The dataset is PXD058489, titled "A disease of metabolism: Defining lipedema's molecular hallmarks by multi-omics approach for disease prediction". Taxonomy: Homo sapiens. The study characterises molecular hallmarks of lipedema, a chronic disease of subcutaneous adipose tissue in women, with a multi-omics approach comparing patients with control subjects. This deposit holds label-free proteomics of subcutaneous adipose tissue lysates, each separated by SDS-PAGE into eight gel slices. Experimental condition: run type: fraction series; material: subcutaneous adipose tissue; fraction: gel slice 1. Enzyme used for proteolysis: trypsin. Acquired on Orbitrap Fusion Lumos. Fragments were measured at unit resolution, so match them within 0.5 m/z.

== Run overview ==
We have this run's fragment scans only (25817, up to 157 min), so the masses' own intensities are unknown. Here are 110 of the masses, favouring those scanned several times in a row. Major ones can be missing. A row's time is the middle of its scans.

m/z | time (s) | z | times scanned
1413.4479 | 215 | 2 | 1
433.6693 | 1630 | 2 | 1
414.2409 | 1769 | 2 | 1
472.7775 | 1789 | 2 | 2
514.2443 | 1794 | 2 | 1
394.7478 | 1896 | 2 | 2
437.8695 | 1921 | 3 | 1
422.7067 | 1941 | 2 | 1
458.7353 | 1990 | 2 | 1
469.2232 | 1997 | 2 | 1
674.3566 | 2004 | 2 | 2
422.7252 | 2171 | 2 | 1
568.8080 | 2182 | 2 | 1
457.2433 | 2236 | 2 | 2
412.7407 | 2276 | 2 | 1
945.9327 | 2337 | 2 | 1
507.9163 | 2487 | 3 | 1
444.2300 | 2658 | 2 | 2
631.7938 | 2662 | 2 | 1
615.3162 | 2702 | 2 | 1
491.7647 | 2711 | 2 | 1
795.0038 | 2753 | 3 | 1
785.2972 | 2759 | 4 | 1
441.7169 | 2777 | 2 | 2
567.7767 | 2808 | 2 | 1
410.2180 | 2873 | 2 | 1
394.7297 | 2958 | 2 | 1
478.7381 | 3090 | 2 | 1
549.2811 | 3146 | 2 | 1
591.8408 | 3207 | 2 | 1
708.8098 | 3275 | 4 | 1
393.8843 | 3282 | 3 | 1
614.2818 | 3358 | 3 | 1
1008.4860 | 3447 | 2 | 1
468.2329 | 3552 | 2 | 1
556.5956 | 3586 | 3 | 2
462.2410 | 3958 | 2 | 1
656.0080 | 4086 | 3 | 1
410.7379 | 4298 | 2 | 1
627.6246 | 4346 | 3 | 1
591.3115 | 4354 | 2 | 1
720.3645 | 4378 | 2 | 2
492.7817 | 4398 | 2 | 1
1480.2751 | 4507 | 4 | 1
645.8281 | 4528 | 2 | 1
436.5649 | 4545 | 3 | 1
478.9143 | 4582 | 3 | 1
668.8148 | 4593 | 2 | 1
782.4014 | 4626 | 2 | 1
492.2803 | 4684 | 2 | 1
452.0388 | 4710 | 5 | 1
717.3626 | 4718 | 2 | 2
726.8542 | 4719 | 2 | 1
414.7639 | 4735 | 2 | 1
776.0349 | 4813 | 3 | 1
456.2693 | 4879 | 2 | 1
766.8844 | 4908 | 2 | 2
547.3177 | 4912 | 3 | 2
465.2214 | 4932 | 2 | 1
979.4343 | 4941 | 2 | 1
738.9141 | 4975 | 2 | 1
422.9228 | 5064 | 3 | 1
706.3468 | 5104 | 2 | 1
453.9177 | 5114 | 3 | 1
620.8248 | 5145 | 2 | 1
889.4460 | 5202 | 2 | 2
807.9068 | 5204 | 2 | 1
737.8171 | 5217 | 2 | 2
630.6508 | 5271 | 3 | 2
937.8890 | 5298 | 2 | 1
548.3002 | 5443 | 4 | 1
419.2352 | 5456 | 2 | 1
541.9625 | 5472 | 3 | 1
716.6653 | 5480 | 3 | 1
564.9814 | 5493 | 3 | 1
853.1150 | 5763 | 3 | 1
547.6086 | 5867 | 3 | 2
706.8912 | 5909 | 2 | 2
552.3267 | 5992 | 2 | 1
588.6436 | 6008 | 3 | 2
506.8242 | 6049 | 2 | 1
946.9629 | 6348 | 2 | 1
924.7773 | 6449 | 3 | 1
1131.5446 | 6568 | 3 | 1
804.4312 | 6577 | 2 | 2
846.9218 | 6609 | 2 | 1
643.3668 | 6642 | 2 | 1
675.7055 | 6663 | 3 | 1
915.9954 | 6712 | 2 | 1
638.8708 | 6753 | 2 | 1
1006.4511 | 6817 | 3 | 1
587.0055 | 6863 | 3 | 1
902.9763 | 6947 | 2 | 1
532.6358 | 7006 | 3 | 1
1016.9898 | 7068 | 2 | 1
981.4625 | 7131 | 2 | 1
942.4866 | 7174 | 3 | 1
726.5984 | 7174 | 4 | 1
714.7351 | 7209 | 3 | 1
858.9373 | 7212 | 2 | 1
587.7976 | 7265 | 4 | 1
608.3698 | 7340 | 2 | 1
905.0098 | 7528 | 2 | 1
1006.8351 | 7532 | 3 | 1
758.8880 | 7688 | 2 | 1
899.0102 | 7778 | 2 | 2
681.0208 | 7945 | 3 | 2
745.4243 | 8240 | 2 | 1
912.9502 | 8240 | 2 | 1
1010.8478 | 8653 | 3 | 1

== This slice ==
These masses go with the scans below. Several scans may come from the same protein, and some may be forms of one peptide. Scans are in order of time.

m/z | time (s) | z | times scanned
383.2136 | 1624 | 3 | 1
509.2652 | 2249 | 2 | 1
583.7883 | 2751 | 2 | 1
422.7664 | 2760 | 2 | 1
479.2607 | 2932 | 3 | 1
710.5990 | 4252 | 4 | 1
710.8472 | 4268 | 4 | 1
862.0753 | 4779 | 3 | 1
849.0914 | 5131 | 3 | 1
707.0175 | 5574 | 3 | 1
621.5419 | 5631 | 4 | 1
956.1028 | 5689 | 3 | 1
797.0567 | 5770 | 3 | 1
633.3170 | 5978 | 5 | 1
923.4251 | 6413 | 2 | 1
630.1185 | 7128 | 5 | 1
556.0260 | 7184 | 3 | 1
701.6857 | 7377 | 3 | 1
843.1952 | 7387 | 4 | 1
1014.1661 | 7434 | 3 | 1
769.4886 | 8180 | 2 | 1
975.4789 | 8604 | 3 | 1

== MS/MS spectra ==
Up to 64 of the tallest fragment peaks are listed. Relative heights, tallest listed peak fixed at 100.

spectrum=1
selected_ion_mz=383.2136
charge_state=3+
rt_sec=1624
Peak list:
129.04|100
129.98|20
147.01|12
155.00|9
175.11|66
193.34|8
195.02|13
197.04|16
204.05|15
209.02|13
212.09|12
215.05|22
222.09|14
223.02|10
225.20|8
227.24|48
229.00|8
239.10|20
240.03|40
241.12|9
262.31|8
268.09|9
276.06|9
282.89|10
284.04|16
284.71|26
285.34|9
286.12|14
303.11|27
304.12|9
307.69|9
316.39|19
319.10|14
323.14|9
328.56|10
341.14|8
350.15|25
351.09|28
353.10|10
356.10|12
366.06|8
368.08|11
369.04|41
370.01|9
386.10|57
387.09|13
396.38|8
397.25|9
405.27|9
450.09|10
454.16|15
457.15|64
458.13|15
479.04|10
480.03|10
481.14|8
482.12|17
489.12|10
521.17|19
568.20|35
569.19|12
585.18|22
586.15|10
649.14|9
Explained peaks: y1 175.11; y2 303.11; y3 450.09; y4 521.17; y5 649.14; b2^2 129.04; b3 386.10; b2-H2O 239.10; b2-NH3 240.03; b3 M+1 387.09
Best candidate: QKEIQAM(+15.99)KR
Reliability: very strong
From: Spectrin alpha chain, erythrocytic 1 (SPTA1, P02549)

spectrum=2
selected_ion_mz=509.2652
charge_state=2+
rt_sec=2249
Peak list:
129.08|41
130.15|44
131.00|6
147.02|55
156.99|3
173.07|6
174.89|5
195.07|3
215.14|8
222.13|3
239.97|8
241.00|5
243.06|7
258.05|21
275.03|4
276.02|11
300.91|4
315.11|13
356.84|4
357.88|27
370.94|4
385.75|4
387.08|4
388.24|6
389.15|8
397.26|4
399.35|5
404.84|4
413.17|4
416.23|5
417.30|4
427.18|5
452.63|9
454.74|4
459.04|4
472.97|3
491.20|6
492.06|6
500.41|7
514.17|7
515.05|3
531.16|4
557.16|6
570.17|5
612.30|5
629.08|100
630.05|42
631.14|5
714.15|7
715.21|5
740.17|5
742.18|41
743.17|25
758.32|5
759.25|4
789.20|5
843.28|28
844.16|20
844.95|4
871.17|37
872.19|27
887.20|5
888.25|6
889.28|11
Explained peaks: y1 147.02; y2 276.02; y3 389.15; y7^2 452.63; b2 243.06; b4 514.17; b5 629.08; b5^2 315.11; b6 742.18; b7 871.17; y1-H2O 129.08; y2-H2O 258.05; y6-NH3 758.32; a2 215.14; a7 843.28; b4 M+1 515.05; b5 M+1 630.05; b6 M+1 743.17
Best candidate: LERDDLEK
Reliability: very strong
From: Spectrin alpha chain, erythrocytic 1 (SPTA1, P02549)

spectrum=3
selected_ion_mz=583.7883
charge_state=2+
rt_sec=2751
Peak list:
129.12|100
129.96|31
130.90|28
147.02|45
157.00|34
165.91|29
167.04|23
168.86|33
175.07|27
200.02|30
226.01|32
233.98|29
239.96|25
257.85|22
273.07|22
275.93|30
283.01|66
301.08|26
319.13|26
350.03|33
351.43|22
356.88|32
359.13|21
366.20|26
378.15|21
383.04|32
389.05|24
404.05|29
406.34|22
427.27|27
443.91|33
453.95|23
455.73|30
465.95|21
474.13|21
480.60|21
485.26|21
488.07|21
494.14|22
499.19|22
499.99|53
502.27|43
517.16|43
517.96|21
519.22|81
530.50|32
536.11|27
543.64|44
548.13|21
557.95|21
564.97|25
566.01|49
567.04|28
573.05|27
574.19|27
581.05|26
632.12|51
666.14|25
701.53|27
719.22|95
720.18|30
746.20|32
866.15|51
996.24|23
Explained peaks: y1 147.02; y2 275.93; y3 404.05; y4 517.16; y5 632.12; y6 719.22; y7 866.15; y9^2 519.22; b3 301.08; y4-H2O 499.19; b2-H2O 168.86; b3-H2O 283.01; a3 273.07; y6 M+1 720.18
Best candidate: EGNFSDLKEK
Reliability: very strong
From: Dystrophin (DMD, P11532)

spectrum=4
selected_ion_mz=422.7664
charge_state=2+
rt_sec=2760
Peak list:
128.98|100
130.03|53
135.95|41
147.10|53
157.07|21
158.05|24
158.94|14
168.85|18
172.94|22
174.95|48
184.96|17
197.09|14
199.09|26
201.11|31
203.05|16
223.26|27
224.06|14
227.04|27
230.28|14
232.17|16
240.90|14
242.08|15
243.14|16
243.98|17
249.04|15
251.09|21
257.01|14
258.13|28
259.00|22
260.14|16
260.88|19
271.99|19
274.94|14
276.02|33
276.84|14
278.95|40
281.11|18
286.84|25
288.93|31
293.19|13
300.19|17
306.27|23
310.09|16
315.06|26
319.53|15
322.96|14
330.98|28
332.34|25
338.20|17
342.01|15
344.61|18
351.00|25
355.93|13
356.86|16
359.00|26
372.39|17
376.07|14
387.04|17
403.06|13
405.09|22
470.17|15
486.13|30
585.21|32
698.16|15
Explained peaks: -
Best candidate: not identified

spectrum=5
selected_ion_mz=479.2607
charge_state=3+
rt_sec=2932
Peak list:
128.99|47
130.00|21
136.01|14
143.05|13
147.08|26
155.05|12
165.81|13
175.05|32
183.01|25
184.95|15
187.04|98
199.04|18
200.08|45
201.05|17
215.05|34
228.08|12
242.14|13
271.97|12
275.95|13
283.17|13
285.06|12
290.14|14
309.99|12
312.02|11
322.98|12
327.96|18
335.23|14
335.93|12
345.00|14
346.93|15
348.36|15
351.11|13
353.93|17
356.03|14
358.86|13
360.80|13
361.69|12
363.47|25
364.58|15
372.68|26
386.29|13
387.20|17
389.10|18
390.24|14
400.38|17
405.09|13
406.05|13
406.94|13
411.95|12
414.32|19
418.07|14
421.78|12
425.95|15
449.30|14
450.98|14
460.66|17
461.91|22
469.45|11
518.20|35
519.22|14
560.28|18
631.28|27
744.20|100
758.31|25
Explained peaks: y1 147.08; y2 275.95; y3 389.10; b2 200.08; y1-H2O 128.99
Best candidate: AQVQGLQGHQLEK
Reliability: very strong
From: Rho GTPase-activating protein 31 (ARHGAP31, Q2M1Z3)

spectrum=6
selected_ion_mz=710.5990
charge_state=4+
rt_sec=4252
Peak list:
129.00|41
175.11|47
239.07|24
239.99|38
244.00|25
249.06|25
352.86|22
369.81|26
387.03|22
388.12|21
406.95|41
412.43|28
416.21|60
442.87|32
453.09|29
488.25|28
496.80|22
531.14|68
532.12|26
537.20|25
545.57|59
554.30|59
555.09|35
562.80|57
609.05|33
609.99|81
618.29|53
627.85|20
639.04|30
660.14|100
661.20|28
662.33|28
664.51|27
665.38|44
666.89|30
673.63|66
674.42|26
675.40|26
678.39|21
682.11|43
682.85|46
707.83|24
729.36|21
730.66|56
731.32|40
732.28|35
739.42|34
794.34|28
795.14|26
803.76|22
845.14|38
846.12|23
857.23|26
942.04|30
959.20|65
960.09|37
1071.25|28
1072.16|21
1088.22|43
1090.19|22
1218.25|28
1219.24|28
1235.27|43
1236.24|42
Explained peaks: y1 175.11; y3 416.21; y4 531.14; y5 660.14; y6 731.32; y7 845.14; y8 959.20; y9 1088.22; y10 1235.27; b2^2 129.00; b10^2 554.30; b12^2 682.11; y9-NH3 1071.25; b2-H2O 239.07; a4 387.03; b11^2 or y10^2 618.29; b19^2 or b10-NH3 1090.19; y10-NH3 or b11-NH3 1218.25; y4 M+1 532.12; y5 M+1 661.20; y7 M+1 846.12; y8 M+1 960.09; y9-NH3 M+1 1072.16; y10 M+1 1236.24
Best candidate: QKGTQLHEANQQLQFENNAEDLQR
Reliability: very strong
From: Spectrin alpha chain, erythrocytic 1 (SPTA1, P02549)

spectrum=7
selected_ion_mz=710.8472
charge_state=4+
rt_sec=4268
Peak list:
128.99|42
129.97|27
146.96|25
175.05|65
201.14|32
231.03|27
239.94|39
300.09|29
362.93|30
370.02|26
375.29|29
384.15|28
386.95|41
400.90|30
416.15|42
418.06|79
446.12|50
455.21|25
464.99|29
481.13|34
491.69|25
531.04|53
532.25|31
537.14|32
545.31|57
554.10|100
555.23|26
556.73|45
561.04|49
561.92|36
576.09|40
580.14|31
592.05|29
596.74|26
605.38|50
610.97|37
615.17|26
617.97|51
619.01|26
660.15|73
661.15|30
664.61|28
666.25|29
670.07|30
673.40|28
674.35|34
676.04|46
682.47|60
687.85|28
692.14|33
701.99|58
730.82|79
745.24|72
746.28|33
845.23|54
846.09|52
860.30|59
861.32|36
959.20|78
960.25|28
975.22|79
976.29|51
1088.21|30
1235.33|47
Explained peaks: y1 175.05; y3 416.15; y4 531.04; y5 660.15; y7 845.23; b2^2 128.99; b10^2 554.10; b11 1235.33; b12^2 682.47; b12^3 455.21; b17^3 666.25; b12-H2O^2 673.40; y5 M+1 661.15
Best candidate: QKGTQLHEANQQLQFEN(+0.98)NAEDLQR
Reliability: very weak
Competing matches: QKGTQLHEAN(+0.98)QQLQFENNAEDLQR [very weak]; QKGTQLHEANQQLQFENNAEDLQR via the M+1 peak [very weak]; QKGTQLHEANQ(+0.98)QLQFENNAEDLQR [very weak]
From: Spectrin alpha chain, erythrocytic 1 (SPTA1, P02549), if the peptide is right

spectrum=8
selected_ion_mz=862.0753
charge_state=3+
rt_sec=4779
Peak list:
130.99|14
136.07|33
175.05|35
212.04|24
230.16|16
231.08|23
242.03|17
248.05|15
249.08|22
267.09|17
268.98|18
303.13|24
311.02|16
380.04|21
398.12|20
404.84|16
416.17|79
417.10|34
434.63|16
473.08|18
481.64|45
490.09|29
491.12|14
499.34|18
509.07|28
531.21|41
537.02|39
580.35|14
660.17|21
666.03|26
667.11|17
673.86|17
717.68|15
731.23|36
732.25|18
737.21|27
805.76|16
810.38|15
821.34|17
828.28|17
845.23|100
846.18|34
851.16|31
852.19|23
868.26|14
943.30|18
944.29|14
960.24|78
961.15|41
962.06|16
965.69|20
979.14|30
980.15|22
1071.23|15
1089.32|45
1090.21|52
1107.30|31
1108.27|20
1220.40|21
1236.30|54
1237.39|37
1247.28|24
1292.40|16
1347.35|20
Relative to scan 6, this peptide measures about 255.16 Da lighter. Shared peaks include that scan's y1, y3, y4, y5, y6 and y7.
Explained peaks: y1 175.05; y2 303.13; y3 416.17; y4 531.21; y5 660.17; y6 731.23; y7 845.23; y8 960.24; y9 1089.32; y10 1236.30; b5 537.02; b7 737.21; b8 851.16; b9 979.14; b9^2 490.09; b10 1107.30; b11 1220.40; y3-H2O 398.12; y7-NH3 828.28; y8-NH3 943.30; y9-H2O 1071.23; y11-H2O^2 673.86; a2 130.99; a5 509.07; b3-H2O or b5^2 268.98; y6 M+1 732.25; y7 M+1 846.18; y8 M+1 961.15; b9 M+1 980.15; b10 M+1 1108.27; y10 M+1 1237.39
Best candidate: GTQLHEANQQLQFEN(+0.98)NAEDLQR
Reliability: weak
Competing matches: GTQLHEANQQLQFENN(+0.98)AEDLQR [very weak]
Too few site-determining ions to place the modification firmly.
From: Spectrin alpha chain, erythrocytic 1 (SPTA1, P02549)

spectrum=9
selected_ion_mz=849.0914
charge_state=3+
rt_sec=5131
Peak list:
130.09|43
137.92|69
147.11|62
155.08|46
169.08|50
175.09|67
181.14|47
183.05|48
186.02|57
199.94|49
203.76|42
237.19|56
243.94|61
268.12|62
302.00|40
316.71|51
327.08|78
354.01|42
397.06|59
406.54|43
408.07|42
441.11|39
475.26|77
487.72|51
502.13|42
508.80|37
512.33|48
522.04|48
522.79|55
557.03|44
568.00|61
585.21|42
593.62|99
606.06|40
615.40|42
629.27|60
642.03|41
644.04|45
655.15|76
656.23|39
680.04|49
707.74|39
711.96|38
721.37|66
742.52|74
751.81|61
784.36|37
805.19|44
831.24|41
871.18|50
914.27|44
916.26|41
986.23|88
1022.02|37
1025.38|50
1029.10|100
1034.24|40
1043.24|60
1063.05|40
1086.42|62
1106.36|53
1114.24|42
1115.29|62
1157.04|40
Explained peaks: y1 147.11; y4 475.26; y8 914.27; b6 655.15; b8 871.18; b9 986.23; b11 1114.24; y14^2 or b15^2 751.81; b10 or y9 1043.24; b6 M+1 656.23
Best candidate: RQAEGLSEDGAAM(+15.99)AVEPTQIQLSK
Reliability: strong
From: Dystrophin (DMD, P11532)

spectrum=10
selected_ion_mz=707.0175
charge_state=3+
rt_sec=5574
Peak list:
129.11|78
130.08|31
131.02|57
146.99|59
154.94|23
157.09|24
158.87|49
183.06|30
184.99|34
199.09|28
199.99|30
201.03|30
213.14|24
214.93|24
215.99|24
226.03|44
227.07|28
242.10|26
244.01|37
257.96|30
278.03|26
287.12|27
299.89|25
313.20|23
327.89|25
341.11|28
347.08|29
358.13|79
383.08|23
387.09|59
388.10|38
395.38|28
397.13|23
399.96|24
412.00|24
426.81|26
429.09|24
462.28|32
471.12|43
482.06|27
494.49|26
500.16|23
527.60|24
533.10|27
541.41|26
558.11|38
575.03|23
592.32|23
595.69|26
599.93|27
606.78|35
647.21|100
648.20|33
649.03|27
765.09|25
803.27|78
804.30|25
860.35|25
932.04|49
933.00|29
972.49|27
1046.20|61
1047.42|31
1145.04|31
Explained peaks: y1 146.99; y3 347.08; y4 462.28; y5 533.10; y6 647.21; y8 803.27; y10 1046.20; b2 158.87; b3 287.12; b4 358.13; b5 471.12; y1-H2O 129.11; y2-H2O 242.10; a2 131.02; y6 M+1 648.20; y8 M+1 804.30
Best candidate: SAQALVEQM(+15.99)VNEGVNADSIK
Reliability: very strong
From: Dystrophin (DMD, P11532)

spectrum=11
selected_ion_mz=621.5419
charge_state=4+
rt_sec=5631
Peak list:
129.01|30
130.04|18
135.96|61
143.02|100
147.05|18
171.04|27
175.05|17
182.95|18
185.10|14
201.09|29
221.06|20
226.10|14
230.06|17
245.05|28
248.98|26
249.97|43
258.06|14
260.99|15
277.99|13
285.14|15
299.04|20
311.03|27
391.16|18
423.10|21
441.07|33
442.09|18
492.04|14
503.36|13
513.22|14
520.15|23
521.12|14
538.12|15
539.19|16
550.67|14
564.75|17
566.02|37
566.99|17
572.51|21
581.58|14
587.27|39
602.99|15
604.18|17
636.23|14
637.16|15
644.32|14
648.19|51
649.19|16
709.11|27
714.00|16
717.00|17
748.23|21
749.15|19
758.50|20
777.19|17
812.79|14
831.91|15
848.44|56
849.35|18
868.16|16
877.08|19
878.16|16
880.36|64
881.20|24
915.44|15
Explained peaks: y1 147.05; y3 423.10; y5 648.19; y6 777.19; y10^2 644.32; y11^2 709.11; y12^2 758.50; y13^2 831.91; y14^2 880.36; y14^3 587.27; b2 171.04; b3 285.14; y1-H2O 129.01; y2-H2O 258.06; a2 143.02; imm Y 135.96; y5 M+1 649.19
Best candidate: GLNYYLPM(+15.99)VEEDEHEPKFEK
Reliability: very strong
From: Spectrin alpha chain, erythrocytic 1 (SPTA1, P02549)

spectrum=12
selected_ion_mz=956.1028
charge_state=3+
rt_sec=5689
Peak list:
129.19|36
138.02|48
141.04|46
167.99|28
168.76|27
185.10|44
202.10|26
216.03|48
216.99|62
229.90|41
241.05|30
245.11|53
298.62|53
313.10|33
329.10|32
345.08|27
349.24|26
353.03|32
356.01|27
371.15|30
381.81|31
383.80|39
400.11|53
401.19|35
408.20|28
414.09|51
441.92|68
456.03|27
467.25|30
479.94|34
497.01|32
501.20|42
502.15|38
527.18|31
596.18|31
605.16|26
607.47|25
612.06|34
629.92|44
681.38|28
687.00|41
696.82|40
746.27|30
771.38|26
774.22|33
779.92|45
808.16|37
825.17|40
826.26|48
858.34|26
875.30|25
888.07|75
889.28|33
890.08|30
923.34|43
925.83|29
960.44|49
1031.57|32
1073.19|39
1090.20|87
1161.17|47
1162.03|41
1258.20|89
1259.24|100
Explained peaks: -
Best candidate: unidentified

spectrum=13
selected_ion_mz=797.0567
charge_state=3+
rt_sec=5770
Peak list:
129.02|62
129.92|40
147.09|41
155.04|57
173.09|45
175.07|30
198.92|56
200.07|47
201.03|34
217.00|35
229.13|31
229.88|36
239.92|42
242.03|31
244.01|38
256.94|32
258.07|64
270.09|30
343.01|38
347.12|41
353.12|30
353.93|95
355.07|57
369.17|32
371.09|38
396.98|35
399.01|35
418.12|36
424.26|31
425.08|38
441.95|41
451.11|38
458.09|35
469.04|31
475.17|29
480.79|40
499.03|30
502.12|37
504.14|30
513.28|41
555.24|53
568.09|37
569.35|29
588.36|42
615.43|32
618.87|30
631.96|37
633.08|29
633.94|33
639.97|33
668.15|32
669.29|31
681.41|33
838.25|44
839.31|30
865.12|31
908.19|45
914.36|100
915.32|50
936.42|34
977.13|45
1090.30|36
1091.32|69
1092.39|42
Compared with scan 9, this peptide measures about 156.10 Da lighter. Recurring here: that scan's y1, y4 and y8.
Explained peaks: y1 147.09; y3 347.12; y4 475.17; y5 588.36; y8 914.36; b6-NH3 569.35; y8 M+1 915.32
Best candidate: QAEGLSEDGAAM(+15.99)AVEPTQIQLSK
Reliability: strong
From: Dystrophin (DMD, P11532)

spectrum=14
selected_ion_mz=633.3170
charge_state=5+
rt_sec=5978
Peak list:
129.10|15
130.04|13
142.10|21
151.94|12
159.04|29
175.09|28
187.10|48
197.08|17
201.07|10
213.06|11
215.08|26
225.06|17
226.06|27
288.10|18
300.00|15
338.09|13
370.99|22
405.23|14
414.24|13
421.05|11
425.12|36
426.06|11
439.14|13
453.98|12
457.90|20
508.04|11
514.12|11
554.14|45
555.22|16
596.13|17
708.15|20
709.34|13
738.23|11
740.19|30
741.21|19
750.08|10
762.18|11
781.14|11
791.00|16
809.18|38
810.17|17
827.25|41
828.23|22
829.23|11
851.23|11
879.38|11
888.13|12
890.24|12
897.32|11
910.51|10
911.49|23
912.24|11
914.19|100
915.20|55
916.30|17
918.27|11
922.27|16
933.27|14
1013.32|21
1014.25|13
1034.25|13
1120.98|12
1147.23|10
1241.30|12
Explained peaks: y1 175.09; y2 288.10; y3 425.12; y3^2 213.06; y4 554.14; y5 740.19; y6 827.25; y6^2 414.24; y7 914.19; y8 1013.32; y18^2 1120.98; b2 215.08; b8 851.23; b9 922.27; b2-H2O 197.08; a2 187.10; a3 300.00; y7-NH3 or b16^2 897.32; imm W 159.04; y4 M+1 555.22; y6 M+1 828.23; y7 M+1 915.20; y8 M+1 1014.25
Best candidate: LTLSHPSDAPQIQEM(+15.99)KEDLVSSWEHIR
Reliability: very strong
From: Spectrin alpha chain, erythrocytic 1 (SPTA1, P02549)

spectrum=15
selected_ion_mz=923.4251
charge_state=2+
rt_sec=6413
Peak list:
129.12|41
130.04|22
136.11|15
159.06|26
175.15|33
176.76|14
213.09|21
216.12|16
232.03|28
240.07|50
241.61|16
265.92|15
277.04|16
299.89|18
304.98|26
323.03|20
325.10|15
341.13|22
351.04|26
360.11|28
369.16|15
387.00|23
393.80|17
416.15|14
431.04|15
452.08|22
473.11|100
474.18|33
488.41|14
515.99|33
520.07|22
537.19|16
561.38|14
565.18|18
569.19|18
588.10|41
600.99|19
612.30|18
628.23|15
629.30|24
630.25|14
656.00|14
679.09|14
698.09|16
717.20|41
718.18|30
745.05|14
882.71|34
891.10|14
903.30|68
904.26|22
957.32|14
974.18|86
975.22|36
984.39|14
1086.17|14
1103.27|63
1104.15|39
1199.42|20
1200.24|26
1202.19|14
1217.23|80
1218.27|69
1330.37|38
Explained peaks: y1 175.15; y2 232.03; y3 360.11; y4 473.11; y5 588.10; y6 717.20; y7 903.30; y7^2 452.08; y8 974.18; y9 1103.27; y10 1217.23; y11 1330.37; b2 240.07; b3 387.00; b4 515.99; b5 629.30; b9^2 565.18; y8-NH3 957.32; y10-H2O 1199.42; b3-H2O 369.16; b5-NH3 612.30; imm W 159.06; y4 M+1 474.18; y7 M+1 904.26; y8 M+1 975.22; y9 M+1 1104.15; y10 M+1 1218.27
Best candidate: (-17.03)-QKM(+15.99)ELNEAWEDLQGR
Reliability: very strong
From: Spectrin alpha chain, erythrocytic 1 (SPTA1, P02549)

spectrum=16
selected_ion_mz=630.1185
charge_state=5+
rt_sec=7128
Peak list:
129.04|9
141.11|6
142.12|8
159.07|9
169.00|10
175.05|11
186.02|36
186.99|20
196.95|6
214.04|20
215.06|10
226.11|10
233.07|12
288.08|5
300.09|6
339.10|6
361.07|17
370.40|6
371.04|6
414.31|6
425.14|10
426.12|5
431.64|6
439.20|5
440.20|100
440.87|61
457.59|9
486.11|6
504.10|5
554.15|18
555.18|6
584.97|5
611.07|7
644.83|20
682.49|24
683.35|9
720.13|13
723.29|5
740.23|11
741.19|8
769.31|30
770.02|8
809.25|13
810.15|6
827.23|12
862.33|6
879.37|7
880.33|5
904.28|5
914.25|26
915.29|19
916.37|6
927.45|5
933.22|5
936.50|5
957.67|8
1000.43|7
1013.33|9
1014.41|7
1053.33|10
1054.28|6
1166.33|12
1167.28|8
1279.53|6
Compared with scan 14, the neutral mass is about 15.99 Da lighter. Recurring here: scan 14's y2, y3, y4, y5, y6, y6^2, y7 and y8.
Explained peaks: y1 175.05; y2 288.08; y3 425.14; y4 554.15; y5 740.23; y6 827.23; y6^2 414.31; y7 914.25; y7^2 457.59; y8 1013.33; y16^2 1000.43; y5-NH3 723.29; y6-H2O 809.25; b2-H2O 196.95; b9-H2O 904.28; a3 300.09; imm W 159.07; y4 M+1 555.18; y6-H2O M+1 810.15; y7 M+1 915.29; y8 M+1 1014.41
Best candidate: LTLSHPSDAPQIQEMKEDLVSSWEHIR
Reliability: strong
From: Spectrin alpha chain, erythrocytic 1 (SPTA1, P02549)

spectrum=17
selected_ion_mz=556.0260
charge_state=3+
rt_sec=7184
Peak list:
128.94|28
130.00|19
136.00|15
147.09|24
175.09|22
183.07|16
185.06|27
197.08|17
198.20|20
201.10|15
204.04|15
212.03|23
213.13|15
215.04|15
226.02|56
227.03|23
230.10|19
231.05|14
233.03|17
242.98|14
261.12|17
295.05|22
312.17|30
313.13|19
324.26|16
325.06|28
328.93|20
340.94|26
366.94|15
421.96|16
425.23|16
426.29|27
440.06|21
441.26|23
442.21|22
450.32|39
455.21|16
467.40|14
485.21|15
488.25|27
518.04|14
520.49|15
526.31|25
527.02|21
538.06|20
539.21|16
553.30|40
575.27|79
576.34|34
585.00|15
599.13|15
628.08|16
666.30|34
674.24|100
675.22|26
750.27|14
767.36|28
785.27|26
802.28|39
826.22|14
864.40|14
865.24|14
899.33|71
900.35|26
Explained peaks: y1 175.09; y3^2 201.10; y4 488.25; y5 575.27; y6 674.24; y7 802.28; y8 899.33; y8^2 450.32; b4 440.06; b5 553.30; b6 666.30; b7 767.36; b8 864.40; y5 M+1 576.34; y6 M+1 675.22; y8 M+1 900.35
Best candidate: KLVVLITPQVSSLLR
Reliability: very strong
From: Glycogenin-2 (GYG2, O15488)

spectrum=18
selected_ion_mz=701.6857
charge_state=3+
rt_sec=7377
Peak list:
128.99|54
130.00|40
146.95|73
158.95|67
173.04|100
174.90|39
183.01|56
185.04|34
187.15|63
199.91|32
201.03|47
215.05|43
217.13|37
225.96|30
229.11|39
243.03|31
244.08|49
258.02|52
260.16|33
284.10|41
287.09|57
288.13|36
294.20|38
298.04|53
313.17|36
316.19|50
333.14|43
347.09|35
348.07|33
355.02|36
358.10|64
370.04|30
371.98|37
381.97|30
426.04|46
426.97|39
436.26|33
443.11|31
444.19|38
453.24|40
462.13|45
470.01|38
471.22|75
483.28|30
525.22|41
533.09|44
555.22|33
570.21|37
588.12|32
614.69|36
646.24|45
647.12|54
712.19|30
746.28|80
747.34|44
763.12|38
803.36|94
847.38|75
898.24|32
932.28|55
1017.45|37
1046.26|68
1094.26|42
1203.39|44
Relative to scan 10, the neutral mass is about 16.00 Da lighter. Recurring here: that scan's b5, y1, y3, y4, y5, y6, y8 and y10.
Explained peaks: y1 146.95; y2 260.16; y3 347.09; y4 462.13; y5 533.09; y6 647.12; y7 746.28; y8 803.36; y9 932.28; y10 1046.26; b2 158.95; b3 287.09; b4 358.10; b5 471.22; b6 570.21; y1-H2O 128.99; y7 M+1 747.34
Best candidate: SAQALVEQMVNEGVNADSIK
Reliability: very strong
From: Dystrophin (DMD, P11532)

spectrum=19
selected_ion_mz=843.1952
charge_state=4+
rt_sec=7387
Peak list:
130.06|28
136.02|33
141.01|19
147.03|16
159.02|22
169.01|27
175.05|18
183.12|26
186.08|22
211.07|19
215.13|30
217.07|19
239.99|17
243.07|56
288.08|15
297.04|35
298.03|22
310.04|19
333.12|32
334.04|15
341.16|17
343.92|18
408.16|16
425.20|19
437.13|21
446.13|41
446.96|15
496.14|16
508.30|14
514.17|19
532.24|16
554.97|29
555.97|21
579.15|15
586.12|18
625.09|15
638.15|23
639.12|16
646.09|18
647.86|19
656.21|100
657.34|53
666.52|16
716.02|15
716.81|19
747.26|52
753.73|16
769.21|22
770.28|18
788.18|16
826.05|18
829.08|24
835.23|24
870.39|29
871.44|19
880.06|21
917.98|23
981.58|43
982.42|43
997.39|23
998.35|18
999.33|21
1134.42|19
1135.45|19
Explained peaks: y1 147.03; y3 333.12; y4 446.13; y6 656.21; y8 870.39; y12^2 647.86; b2 243.07; b5 586.12; b9 997.39; b10 1134.42; b18^2 982.42; a2 215.13; y7 or y14^2 769.21; y4 M+1 446.96; y6 M+1 657.34; y8 M+1 871.44
Best candidate: LELDDPSKVHPAEPFTGELPAQQTLPILGEK
Reliability: very strong
From: Acetyl-CoA carboxylase 2 (ACACB, O00763)

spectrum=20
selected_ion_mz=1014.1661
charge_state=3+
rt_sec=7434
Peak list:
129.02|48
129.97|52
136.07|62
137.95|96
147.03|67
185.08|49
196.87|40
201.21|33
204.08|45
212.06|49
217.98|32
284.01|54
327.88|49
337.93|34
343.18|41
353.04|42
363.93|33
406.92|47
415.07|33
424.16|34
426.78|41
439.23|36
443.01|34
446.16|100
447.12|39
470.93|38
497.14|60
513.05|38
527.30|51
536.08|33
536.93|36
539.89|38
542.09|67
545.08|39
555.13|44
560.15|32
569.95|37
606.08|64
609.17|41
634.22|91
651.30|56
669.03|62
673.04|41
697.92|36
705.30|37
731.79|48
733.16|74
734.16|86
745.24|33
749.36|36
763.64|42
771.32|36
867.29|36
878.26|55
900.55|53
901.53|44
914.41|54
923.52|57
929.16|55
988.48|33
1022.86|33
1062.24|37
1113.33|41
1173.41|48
Explained peaks: y1 147.03; y2 217.98; y4 446.16; y5 545.08; y7 771.32; y8 900.55; y10 1113.33; b5 634.22; y1-H2O 129.02; b6 or b14^2 733.16; b17^2 or b8 929.16; imm Y 136.07; y4 M+1 447.12
Best candidate: M(+15.99)ADHYVPVPGGPNNNNYANVELIVDIAK
Reliability: strong
From: Acetyl-CoA carboxylase 2 (ACACB, O00763)

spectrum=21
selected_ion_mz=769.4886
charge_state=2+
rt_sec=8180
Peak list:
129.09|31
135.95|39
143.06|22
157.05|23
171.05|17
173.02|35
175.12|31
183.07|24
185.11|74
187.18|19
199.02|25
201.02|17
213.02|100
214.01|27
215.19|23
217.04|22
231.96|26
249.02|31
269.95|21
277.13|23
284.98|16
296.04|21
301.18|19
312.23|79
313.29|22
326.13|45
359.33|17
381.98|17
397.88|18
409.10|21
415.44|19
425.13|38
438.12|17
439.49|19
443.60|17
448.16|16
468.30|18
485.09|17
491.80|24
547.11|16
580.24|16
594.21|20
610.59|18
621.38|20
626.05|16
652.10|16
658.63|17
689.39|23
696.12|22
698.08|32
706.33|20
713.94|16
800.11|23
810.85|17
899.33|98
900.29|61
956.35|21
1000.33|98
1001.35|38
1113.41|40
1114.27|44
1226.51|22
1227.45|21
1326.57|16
Compared with scan 17, the neutral mass is about 128.09 Da lighter. Shared peaks include that scan's y1 and y8. Moved by the same mass: scan 17's b4 to 312.23 (b3 here), b5 to 425.13 (b4 here).
Explained peaks: y1 175.12; y8 899.33; y9 1000.33; y10 1113.41; y11 1226.51; b2 213.02; b3 312.23; b4 425.13; y1-H2O 157.05; y2-H2O 269.95; b6-H2O 621.38; a2 185.11; y8 M+1 900.29; y9 M+1 1001.35; y11 M+1 1227.45
Best candidate: LVVLITPQVSSLLR
Reliability: strong
From: Glycogenin-2 (GYG2, O15488)

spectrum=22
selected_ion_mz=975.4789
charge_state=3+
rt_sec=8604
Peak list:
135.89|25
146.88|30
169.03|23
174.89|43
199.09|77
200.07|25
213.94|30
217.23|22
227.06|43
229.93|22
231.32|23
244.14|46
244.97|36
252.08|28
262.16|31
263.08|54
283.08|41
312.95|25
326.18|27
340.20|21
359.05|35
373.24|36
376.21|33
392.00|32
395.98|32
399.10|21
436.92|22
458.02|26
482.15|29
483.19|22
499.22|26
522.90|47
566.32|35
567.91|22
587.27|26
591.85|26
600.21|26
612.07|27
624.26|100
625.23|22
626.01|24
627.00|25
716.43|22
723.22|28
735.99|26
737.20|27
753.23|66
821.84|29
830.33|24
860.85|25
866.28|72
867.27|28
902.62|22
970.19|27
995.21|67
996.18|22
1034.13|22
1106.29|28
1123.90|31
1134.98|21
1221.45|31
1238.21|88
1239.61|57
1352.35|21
Explained peaks: y1 174.89; y2 262.16; y3 376.21; y4 522.90; y5 624.26; y6 753.23; y7 866.28; y8 995.21; y10 1238.21; b2 227.06; y9-H2O 1106.29; b7-H2O 723.22; a2 199.09; a5 499.22; y5 M+1 625.23; y7 M+1 867.27; y8 M+1 996.18
Best candidate: ILAQTLTDGGVM(+15.99)DELINEELETFNSR
Reliability: strong
From: Dystrophin (DMD, P11532)

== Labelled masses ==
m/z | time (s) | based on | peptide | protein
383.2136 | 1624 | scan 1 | QKEIQAM(+15.99)KR | SPTA1
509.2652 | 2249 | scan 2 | LERDDLEK | SPTA1
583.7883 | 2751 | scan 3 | EGNFSDLKEK | DMD
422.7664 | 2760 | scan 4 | unknown | -
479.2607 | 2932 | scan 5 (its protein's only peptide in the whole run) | AQVQGLQGHQLEK | ARHGAP31 (rests on one peptide)
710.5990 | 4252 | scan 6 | QKGTQLHEANQQLQFENNAEDLQR | SPTA1
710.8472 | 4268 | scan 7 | QKGTQLHEANQQLQFEN(+0.98)NAEDLQR (only a guess) | SPTA1, if the peptide is right
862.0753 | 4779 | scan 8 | GTQLHEANQQLQFEN(+0.98)NAEDLQR (site uncertain) | SPTA1
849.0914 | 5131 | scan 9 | RQAEGLSEDGAAM(+15.99)AVEPTQIQLSK | DMD
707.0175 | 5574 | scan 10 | SAQALVEQM(+15.99)VNEGVNADSIK | DMD
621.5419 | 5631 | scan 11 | GLNYYLPM(+15.99)VEEDEHEPKFEK | SPTA1
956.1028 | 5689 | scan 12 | unknown | -
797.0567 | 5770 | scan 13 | QAEGLSEDGAAM(+15.99)AVEPTQIQLSK | DMD
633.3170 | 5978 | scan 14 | LTLSHPSDAPQIQEM(+15.99)KEDLVSSWEHIR | SPTA1
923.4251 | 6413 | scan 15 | (-17.03)-QKM(+15.99)ELNEAWEDLQGR | SPTA1
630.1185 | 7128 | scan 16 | LTLSHPSDAPQIQEMKEDLVSSWEHIR | SPTA1
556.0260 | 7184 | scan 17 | KLVVLITPQVSSLLR | GYG2
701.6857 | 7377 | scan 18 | SAQALVEQMVNEGVNADSIK | DMD
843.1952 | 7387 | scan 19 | LELDDPSKVHPAEPFTGELPAQQTLPILGEK | ACACB
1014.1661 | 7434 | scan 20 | M(+15.99)ADHYVPVPGGPNNNNYANVELIVDIAK | ACACB
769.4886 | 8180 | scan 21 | LVVLITPQVSSLLR | GYG2
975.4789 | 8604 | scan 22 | ILAQTLTDGGVM(+15.99)DELINEELETFNSR | DMD

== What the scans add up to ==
- Scans 1, 2, 6, 8, 11, 14, 15 and 16: 7 peptides of Spectrin alpha chain, erythrocytic 1 (SPTA1, P02549). These scans cover residues 330-356, 678-701, 1263-1277, 1375-1382, 2203-2211 and 2302-2321 of its 2419 residues. Scan 7 may belong here too.
- Scans 3, 9, 10, 13, 18 and 22: 5 peptides of Dystrophin (DMD, P11532). These scans cover residues 753-762, 783-802, 1325-1350 and 1931-1954 of its 3685 residues.
- Scans 17 and 21: 2 peptides of Glycogenin-2 (GYG2, O15488). These scans cover residues 67-81 of its 501 residues.
- Scans 19 and 20: 2 peptides of Acetyl-CoA carboxylase 2 (ACACB, O00763). These scans cover residues 313-340 and 961-991 of its 2458 residues.